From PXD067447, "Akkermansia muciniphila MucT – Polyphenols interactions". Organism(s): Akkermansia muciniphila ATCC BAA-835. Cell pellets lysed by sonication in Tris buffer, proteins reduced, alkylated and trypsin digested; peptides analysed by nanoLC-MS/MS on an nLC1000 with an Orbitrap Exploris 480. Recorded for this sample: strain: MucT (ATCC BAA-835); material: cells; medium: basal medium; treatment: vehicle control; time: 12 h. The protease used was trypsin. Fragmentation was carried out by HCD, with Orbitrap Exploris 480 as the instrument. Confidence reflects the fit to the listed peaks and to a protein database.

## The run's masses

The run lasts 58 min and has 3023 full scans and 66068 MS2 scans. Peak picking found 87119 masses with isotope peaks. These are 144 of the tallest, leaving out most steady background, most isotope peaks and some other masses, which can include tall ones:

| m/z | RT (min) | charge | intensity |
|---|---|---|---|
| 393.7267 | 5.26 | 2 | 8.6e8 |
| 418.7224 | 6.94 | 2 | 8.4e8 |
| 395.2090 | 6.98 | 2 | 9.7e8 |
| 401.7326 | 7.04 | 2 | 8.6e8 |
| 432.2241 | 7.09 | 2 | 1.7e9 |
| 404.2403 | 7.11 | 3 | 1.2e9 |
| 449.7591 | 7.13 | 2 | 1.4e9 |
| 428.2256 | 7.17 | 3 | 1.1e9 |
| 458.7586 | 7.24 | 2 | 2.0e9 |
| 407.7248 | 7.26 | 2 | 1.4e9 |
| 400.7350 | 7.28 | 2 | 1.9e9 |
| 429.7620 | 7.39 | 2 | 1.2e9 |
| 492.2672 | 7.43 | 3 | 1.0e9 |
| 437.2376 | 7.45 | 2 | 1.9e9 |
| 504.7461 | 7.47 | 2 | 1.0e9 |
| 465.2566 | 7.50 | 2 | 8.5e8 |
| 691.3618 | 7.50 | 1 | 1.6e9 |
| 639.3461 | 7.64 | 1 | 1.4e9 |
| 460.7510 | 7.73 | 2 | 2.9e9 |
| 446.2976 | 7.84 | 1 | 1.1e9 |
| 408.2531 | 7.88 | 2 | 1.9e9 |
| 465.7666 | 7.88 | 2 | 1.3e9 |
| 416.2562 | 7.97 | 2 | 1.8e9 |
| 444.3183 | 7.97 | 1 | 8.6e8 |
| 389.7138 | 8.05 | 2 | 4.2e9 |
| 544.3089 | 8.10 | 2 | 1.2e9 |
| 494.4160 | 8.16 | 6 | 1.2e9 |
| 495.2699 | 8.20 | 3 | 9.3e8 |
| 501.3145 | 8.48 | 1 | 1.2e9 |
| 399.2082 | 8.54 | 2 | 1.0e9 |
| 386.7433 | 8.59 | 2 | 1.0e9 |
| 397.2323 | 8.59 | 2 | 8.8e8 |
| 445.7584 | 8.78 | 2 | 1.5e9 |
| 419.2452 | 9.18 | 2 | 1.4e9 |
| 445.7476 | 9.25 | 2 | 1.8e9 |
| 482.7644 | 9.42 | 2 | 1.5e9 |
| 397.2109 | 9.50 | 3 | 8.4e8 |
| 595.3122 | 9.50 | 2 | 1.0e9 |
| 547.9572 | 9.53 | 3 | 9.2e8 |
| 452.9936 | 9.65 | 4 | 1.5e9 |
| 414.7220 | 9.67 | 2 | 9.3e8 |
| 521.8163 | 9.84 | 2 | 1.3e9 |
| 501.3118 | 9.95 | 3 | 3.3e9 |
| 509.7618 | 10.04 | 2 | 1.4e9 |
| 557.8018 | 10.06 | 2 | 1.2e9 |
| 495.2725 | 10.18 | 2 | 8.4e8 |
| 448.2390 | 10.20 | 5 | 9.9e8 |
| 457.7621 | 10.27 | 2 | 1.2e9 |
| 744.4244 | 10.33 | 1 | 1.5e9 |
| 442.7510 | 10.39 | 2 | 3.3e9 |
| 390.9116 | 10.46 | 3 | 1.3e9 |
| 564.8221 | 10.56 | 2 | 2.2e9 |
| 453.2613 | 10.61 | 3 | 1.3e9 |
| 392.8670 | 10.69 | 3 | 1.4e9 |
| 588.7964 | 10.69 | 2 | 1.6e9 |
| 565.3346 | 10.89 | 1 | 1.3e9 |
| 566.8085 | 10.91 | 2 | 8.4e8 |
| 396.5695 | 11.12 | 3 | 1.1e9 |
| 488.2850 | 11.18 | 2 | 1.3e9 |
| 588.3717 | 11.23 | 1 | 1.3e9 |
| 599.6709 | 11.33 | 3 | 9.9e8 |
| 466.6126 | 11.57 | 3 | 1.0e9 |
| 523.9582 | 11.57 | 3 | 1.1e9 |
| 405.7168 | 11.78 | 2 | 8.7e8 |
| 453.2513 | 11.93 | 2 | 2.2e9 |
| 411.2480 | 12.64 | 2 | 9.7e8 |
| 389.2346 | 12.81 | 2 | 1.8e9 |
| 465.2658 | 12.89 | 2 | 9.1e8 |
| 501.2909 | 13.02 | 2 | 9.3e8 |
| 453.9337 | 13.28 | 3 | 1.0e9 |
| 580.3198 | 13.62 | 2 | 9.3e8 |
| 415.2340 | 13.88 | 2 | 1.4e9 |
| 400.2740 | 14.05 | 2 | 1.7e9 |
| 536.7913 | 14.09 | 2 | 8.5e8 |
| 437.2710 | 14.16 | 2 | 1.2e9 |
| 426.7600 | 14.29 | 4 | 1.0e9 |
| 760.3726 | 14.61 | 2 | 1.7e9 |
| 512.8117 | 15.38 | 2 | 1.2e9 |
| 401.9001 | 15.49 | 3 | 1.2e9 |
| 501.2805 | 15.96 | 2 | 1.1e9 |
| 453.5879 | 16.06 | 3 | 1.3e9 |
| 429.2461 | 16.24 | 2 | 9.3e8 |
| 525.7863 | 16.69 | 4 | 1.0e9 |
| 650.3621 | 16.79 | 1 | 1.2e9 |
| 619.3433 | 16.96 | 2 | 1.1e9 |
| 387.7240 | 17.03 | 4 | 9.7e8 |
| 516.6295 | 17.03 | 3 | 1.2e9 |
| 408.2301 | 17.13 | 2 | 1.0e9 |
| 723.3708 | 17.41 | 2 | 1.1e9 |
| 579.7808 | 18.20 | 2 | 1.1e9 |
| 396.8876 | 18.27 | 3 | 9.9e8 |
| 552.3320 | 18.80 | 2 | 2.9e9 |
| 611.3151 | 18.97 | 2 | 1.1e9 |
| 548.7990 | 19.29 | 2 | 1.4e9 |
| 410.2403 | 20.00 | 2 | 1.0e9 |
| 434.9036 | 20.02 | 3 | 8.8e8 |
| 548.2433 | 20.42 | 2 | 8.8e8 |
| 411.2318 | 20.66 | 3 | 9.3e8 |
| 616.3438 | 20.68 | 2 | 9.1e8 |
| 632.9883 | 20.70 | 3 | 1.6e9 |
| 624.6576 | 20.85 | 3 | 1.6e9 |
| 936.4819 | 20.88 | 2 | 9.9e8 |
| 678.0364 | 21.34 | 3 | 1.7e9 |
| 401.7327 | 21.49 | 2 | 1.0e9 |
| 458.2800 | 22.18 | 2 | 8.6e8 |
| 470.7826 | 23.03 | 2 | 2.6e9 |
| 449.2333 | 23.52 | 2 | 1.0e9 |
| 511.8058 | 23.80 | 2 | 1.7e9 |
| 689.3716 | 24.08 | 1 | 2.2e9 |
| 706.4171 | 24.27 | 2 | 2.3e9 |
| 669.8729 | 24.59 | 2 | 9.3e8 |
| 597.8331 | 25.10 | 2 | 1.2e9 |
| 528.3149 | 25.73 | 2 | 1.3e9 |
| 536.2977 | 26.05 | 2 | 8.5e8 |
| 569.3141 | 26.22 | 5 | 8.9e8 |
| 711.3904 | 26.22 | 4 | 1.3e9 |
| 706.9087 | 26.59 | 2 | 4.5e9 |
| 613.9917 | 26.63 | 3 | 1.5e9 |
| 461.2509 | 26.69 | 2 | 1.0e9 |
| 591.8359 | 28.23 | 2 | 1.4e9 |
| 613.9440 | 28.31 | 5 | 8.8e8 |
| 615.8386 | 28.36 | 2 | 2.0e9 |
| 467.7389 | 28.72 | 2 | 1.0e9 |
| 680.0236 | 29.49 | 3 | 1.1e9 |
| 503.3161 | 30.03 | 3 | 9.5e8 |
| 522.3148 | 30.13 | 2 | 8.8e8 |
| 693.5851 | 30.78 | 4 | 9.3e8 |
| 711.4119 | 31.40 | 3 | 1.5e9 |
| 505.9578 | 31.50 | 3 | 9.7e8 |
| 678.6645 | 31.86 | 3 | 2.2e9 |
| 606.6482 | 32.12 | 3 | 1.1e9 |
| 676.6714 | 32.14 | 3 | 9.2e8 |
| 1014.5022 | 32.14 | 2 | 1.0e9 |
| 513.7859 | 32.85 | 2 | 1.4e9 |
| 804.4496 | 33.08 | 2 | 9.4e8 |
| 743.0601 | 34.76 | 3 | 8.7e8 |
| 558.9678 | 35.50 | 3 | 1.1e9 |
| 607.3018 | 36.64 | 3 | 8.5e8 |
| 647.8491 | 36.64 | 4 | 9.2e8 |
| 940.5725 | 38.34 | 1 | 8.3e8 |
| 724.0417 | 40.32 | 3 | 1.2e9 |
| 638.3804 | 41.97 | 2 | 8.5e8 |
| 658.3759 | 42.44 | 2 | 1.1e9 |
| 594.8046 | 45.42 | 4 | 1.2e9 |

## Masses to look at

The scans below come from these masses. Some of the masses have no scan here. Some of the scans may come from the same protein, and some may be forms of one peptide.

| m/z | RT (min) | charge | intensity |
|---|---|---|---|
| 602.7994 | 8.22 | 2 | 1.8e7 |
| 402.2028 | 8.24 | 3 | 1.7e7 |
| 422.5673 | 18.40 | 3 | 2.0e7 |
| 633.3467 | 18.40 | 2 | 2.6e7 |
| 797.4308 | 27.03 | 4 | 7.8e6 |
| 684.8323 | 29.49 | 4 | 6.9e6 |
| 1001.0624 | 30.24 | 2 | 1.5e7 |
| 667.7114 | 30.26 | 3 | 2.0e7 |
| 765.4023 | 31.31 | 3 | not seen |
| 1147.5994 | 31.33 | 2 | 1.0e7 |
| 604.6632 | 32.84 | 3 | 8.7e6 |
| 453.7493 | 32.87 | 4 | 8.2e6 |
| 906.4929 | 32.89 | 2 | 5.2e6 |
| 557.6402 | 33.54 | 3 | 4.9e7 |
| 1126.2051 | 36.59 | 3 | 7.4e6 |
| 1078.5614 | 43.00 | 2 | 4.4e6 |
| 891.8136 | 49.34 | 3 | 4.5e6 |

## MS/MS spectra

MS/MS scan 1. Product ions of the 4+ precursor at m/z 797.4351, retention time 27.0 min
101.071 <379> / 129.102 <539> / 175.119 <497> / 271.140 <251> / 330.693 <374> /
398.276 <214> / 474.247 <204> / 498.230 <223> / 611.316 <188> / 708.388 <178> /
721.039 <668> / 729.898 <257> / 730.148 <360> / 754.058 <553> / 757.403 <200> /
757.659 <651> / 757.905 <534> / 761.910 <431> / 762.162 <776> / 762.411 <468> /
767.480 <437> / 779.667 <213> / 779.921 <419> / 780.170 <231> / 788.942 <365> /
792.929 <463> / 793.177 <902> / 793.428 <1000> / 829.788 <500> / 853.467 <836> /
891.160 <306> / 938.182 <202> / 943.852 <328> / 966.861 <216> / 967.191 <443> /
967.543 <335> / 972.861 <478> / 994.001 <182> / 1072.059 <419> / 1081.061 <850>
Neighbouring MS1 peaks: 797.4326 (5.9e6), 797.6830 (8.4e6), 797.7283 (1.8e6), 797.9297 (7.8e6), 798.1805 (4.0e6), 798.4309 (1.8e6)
Possible peptides:
1. AAQSGTIAVKVPASSLLMTRQETGETRLDR (90%)
Peak identities: y1 175.119, y5++ 330.693, y8++ 474.247, y19++ 1081.061, y19+++ 721.039, y20+++ 754.058, y22+++ 829.788, y23+++ 853.467, y24+++ 891.160, y26+++ 943.852, y27+++ 972.861, y27++++ 729.898, y28++++ 761.910, y29++++ 779.667, b3 271.140, y19-H2O++ 1072.059, b6-H2O 498.230, b7-H2O 611.316, prec-H2O++++ 792.929, prec-NH3++++ 793.177, internal-AVKV 398.276, Q immonium 101.071, y27++++ isotope 730.148, y28++++ isotope 762.162, y28++++ 2nd isotope 762.411, y29++++ isotope 779.921, y29++++ 2nd isotope 780.170, prec-NH3++++ isotope 793.428

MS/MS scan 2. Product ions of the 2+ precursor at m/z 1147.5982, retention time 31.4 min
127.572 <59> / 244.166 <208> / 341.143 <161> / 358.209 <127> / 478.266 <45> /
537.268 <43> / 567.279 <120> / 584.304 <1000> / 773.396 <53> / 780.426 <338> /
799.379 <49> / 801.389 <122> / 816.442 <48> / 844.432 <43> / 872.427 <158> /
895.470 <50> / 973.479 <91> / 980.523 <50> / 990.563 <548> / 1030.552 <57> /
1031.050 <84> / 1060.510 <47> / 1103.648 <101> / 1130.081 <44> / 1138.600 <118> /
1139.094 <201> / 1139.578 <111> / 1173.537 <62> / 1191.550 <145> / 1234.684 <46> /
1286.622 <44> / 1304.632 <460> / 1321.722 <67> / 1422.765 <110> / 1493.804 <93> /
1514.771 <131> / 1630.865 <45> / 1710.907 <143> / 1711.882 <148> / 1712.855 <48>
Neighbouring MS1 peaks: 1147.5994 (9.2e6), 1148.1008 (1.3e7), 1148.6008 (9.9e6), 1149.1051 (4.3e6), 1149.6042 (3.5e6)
Possible peptides:
1. YATGIGTHATSMIPLPVPENPK (99%)
Peak identities: y2 244.166, y3 358.209, y5 584.304, y7 780.426, y9 990.563, y10 1103.648, y11 1234.684, y12 1321.722, y13 1422.765, y14 1493.804, y15 1630.865, y20++ 1030.552, b8 801.389, b9 872.427, b10 973.479, b11 1060.510, b12 1191.550, b13 1304.632, b15 1514.771, y5-NH3 567.279, b12-H2O 1173.537, b13-H2O 1286.622, b18-H2O++ 895.470, a8 773.396, a9 844.432, prec-H2O++ 1138.600, prec-NH3++ 1139.094, internal-PVPEN 537.268, y20++ isotope 1031.050

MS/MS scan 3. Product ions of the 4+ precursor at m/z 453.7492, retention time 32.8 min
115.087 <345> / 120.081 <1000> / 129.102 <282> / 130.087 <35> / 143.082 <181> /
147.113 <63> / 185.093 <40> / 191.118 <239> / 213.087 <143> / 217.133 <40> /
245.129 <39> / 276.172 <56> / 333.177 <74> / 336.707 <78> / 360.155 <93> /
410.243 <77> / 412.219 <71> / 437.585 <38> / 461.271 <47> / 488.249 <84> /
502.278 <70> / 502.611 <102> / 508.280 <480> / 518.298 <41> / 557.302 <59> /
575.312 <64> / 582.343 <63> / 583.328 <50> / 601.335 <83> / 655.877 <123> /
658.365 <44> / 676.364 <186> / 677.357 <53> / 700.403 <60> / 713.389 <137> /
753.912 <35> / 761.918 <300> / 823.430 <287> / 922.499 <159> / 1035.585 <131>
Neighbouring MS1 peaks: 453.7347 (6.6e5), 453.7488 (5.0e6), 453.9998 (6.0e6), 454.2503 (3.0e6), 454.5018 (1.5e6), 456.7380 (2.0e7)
Possible peptides:
1. AAFPDFKLVFTNKGEK (99%)
Peak identities: y1 147.113, y3 333.177, y4 461.271, y5 575.312, y6 676.364, y7 823.430, y7++ 412.219, y8 922.499, y9 1035.585, y9++ 518.298, y10++ 582.343, y11++ 655.877, y11+++ 437.585, y12++ 713.389, y13++ 761.918, y13+++ 508.280, y14+++ 557.302, b2 143.082, y1-H2O 129.102, y1-NH3 130.087, a2 115.087, internal-PD-CO 185.093, internal-PD 213.087, internal-FP-CO 217.133, internal-FP 245.129, internal-FK 276.172, internal-FPD 360.155, internal-PDFK 488.249, internal-PDFKL 601.335, internal-PDFKLV 700.403, F immonium 120.081

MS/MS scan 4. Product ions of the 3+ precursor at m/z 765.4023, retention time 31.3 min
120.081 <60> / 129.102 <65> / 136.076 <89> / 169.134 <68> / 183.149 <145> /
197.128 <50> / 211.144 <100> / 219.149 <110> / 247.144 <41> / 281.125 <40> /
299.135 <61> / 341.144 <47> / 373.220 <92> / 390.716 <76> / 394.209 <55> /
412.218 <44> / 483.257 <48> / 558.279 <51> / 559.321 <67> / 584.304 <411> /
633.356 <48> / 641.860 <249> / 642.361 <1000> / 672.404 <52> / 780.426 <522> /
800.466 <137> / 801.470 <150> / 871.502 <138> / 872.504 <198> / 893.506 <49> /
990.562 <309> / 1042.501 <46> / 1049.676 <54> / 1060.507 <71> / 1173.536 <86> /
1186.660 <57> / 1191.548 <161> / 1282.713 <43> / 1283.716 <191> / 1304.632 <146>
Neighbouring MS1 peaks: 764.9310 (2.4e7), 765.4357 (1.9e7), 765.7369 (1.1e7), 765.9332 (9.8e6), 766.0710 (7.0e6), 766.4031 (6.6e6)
The same neutral mass as scan 2, at another charge and at about the same time. Recurring here: scan 2's b11, b12, b13, y5, y7 and y9.
Possible peptides:
1. YATGIGTHATSMIPLPVPENPK (90%)
Peak identities: y5 584.304, y7 780.426, y7++ 390.716, y8 893.506, y9 990.562, b11 1060.507, b12 1191.548, b13 1304.632, y1-H2O 129.102, b11-H2O 1042.501, b12-H2O 1173.536, internal-PEN 341.144, Y immonium 136.076
Likely also present: FVPGGSIAGAISVPTR/2 at m/z 764.93, with b2 247.144, y3 373.220, y5 559.321, y6 672.404, y8 800.466, y9 871.502, y14 1282.713

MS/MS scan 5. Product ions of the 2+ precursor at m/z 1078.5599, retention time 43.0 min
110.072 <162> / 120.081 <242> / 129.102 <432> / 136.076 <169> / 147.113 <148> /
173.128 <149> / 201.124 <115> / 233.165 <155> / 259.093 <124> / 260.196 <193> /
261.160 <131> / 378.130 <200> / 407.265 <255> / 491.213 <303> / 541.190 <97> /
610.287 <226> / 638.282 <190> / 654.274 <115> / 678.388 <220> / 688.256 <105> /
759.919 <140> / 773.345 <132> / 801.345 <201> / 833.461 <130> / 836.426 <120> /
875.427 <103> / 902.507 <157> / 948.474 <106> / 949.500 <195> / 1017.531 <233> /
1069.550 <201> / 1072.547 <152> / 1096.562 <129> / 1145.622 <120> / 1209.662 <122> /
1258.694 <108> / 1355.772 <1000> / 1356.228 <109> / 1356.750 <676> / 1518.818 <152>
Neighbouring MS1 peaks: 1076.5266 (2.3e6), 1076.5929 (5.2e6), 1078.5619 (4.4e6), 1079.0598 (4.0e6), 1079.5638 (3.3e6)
Possible peptides:
1. LFDDFYPLKDNGPNIFIK (99%)
Peak identities: y1 147.113, y2 260.196, y3 407.265, y8 902.507, y9 1017.531, y10 1145.622, y12 1355.772, y12++ 678.388, y13 1518.818, y13++ 759.919, y14++ 833.461, y16++ 948.474, b2 261.160, b4 491.213, b5 638.282, b6 801.345, b15++ 875.427, y1-H2O 129.102, a2 233.165, a5 610.287, a6 773.345, prec-H2O++ 1069.550, internal-FDD 378.130, internal-DDFY 541.190, F immonium 120.081, Y immonium 136.076

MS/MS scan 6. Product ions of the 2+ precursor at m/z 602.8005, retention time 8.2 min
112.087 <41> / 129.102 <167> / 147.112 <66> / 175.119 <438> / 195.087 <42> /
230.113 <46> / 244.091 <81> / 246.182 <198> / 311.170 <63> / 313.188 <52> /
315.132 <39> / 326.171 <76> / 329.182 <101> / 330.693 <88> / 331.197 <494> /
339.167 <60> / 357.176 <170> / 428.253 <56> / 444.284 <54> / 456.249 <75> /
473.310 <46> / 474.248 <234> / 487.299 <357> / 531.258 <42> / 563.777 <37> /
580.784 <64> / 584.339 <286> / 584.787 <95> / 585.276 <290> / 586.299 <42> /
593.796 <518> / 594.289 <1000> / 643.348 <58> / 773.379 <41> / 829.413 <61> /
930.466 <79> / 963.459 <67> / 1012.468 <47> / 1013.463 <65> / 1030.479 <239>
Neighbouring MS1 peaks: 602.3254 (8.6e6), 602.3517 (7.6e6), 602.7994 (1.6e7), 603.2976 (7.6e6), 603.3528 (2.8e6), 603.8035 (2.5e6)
Against scan 1, this peptide measures about 1982.12 Da lighter. Shared peaks include scan 1's y1, y5++ and y8++.
Possible peptides:
1. QETGETRLDR (90%)
Peak identities: y1 175.119, y5++ 330.693, y8++ 474.248, b9 1030.479, y5-NH3 643.348, y7-NH3 829.413, y8-NH3 930.466, b9-H2O 1012.468, b9-NH3 1013.463, a2 230.113, prec-H2O++ 593.796, prec-NH3++ 594.289, R-NH3 immonium 112.087

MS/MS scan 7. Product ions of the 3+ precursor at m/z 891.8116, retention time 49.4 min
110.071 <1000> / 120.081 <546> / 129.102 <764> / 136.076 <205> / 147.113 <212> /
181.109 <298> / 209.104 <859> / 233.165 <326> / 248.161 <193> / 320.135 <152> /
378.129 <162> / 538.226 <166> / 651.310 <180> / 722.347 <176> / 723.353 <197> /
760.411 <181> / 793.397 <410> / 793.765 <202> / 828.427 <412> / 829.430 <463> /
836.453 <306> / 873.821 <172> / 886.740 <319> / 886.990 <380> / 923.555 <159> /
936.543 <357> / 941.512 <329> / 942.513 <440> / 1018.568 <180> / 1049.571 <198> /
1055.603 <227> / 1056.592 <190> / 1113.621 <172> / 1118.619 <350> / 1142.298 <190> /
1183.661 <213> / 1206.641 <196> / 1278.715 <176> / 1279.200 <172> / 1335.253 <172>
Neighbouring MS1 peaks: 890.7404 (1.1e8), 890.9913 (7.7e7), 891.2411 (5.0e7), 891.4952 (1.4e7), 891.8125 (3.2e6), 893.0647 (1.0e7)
Possible peptides:
1. LFDDFYPLKDNGPNIFIKIFQK with an M+1 precursor (55%)
Peak identities: y1 147.113, y7 923.555, y16++ 936.543, y20++ 1206.641, y1-H2O 129.102, a2 233.165, F immonium 120.081, Y immonium 136.076

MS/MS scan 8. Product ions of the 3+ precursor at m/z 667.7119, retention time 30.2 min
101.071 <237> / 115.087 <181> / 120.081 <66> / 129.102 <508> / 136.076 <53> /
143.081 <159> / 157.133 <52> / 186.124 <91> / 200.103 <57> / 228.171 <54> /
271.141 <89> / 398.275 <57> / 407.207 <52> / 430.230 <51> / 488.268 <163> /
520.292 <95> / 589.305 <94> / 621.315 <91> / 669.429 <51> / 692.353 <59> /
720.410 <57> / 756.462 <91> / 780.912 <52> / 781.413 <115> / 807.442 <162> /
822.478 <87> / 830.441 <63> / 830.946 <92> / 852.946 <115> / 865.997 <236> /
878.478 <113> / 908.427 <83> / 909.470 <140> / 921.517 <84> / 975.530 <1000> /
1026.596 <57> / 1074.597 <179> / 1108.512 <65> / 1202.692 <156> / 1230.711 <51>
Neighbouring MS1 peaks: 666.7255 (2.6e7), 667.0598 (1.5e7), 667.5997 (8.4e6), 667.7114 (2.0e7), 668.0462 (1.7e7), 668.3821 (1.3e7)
Possible peptides:
1. AAQSGTIAVKVPASSLLMTR (99%)
Peak identities: y3 407.207, y4 520.292, y6 720.410, y7 807.442, y8 878.478, y9 975.530, y9++ 488.268, y10 1074.597, y11 1202.692, y16++ 822.478, y17++ 865.997, b2 143.081, b3 271.141, b11 1026.596, y18-NH3++ 921.517, a2 115.087, internal-AQ 200.103, internal-VK 228.171, internal-AVKV 398.275, Q immonium 101.071

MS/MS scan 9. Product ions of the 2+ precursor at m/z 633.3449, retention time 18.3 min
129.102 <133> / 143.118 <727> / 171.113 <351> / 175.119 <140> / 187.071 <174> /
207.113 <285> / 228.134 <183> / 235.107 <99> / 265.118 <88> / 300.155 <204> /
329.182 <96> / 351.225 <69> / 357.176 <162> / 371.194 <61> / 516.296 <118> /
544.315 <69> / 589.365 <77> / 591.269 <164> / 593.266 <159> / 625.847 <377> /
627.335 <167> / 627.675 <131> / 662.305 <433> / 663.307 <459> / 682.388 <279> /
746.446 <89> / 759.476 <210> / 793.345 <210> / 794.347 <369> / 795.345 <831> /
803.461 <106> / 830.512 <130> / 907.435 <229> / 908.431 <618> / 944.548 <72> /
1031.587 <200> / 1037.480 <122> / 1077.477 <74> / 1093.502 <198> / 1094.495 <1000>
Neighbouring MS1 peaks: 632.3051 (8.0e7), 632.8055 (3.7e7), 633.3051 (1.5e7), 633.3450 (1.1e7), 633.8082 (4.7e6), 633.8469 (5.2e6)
Possible peptides:
1. SFSNAGLSIGGKK (90%)
Peak identities: y6 589.365, y8 759.476, y9 830.512, y10 944.548, y11 1031.587, y11++ 516.296, b2 235.107, y1-H2O 129.102, a2 207.113

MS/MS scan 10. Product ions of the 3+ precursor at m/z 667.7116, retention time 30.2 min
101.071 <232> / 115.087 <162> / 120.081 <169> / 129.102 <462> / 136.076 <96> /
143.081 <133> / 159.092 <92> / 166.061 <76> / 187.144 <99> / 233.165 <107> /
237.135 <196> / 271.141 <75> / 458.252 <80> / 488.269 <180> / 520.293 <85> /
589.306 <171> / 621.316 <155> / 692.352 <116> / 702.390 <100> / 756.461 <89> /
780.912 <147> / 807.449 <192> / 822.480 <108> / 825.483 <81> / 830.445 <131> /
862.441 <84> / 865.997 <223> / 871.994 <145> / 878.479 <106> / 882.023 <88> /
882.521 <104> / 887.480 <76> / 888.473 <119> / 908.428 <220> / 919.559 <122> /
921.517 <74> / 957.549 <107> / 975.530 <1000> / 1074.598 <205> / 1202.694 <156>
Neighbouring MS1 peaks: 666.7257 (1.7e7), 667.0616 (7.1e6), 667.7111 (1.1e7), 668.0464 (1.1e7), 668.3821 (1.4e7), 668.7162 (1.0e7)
The same precursor as scan 8 and at about the same time. The peaks in common include scan 8's y4, y8, y9, y9++, y10, y11, y16++ and y17++.
Possible peptides:
1. AAQSGTIAVKVPASSLLMTR (90%)
Peak identities: y4 520.293, y8 878.479, y9 975.530, y9++ 488.269, y10 1074.598, y11 1202.694, y16++ 822.480, y17++ 865.997, b2 143.081, b3 271.141, y18-NH3++ 921.517, a2 115.087, Q immonium 101.071

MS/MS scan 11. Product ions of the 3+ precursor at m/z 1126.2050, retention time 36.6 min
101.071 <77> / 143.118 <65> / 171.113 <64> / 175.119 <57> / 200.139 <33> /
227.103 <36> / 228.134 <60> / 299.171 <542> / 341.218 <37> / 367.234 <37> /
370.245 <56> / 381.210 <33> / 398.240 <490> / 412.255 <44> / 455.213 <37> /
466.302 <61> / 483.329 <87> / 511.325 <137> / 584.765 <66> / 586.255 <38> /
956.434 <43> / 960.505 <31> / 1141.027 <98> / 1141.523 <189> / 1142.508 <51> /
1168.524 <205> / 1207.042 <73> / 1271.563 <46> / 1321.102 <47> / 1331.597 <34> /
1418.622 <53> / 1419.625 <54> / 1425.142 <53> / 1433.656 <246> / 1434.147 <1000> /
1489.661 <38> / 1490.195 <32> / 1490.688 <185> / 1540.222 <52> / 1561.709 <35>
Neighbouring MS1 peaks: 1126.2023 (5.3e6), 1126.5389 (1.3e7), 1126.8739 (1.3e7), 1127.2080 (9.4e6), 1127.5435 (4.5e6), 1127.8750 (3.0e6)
Possible peptides: no reliable match

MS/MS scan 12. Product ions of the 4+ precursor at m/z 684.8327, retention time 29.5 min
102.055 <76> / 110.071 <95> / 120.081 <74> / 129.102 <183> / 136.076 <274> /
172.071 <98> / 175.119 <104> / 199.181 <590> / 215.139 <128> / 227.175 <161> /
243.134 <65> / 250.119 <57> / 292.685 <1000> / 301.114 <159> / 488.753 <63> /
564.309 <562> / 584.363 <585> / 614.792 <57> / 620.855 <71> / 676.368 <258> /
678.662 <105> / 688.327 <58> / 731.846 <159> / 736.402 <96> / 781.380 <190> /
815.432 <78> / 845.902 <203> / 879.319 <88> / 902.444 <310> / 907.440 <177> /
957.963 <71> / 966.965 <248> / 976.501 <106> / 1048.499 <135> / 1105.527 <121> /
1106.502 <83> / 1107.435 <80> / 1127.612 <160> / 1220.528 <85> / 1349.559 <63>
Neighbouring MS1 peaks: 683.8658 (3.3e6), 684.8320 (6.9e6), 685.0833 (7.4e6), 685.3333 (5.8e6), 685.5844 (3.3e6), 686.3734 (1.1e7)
Possible peptides:
1. LINGENYELEVSFHDGYGDPGVRR (99%)
Peak identities: y1 175.119, y5 584.363, y5++ 292.685, y9 976.501, y9++ 488.753, y11++ 614.792, y12++ 688.327, y13++ 731.846, y14++ 781.380, y15++ 845.902, y16++ 902.444, y17++ 966.965, y18++ 1048.499, y19++ 1105.527, b2 227.175, y17-H2O++ 957.963, a2 199.181, internal-NG 172.071, internal-EL-CO 215.139, internal-EL 243.134, internal-NGE 301.114, E immonium 102.055, H immonium 110.071, F immonium 120.081, Y immonium 136.076

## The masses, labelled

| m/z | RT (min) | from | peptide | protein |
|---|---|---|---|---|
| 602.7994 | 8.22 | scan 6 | QETGETRLDR | glaB |
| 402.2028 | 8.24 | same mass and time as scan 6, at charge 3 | QETGETRLDR | glaB |
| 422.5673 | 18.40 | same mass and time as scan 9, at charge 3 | SFSNAGLSIGGKK | glaB |
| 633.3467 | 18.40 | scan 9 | SFSNAGLSIGGKK | glaB |
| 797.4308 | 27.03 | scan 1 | AAQSGTIAVKVPASSLLMTRQETGETRLDR | glaB |
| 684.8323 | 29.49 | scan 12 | LINGENYELEVSFHDGYGDPGVRR | DUF5103 domain-containing protein (B2ULD9) |
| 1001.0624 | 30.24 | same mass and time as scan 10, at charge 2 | AAQSGTIAVKVPASSLLMTR | glaB |
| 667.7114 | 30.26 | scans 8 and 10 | AAQSGTIAVKVPASSLLMTR | glaB |
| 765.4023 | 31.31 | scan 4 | YATGIGTHATSMIPLPVPENPK | glaB |
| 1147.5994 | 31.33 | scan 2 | YATGIGTHATSMIPLPVPENPK | glaB |
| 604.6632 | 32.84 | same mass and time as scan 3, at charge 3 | AAFPDFKLVFTNKGEK | DUF5103 domain-containing protein (B2ULD9) |
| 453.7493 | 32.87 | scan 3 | AAFPDFKLVFTNKGEK | DUF5103 domain-containing protein (B2ULD9) |
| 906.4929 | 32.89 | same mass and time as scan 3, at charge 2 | AAFPDFKLVFTNKGEK | DUF5103 domain-containing protein (B2ULD9) |
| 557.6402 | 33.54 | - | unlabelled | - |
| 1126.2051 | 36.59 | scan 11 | unlabelled | - |
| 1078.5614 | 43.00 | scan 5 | LFDDFYPLKDNGPNIFIK | DUF5103 domain-containing protein (B2ULD9) |
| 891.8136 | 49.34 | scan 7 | LFDDFYPLKDNGPNIFIKIFQK with an M+1 precursor (uncertain) | DUF5103 domain-containing protein (B2ULD9), if the peptide is right |

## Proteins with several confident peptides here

- Scans 1, 2, 4, 6, 8, 9 and 10: 5 peptides of Alpha-1,3-galactosidase B (glaB, B2UNU8). These scans cover residues 61-125 of its 794 residues.
- Scans 3, 5 and 12: 3 peptides of DUF5103 domain-containing protein (Amuc_0083, B2ULD9). These scans cover residues 44-59, 63-80 and 139-162 of its 179 residues. Scan 7 may belong here too.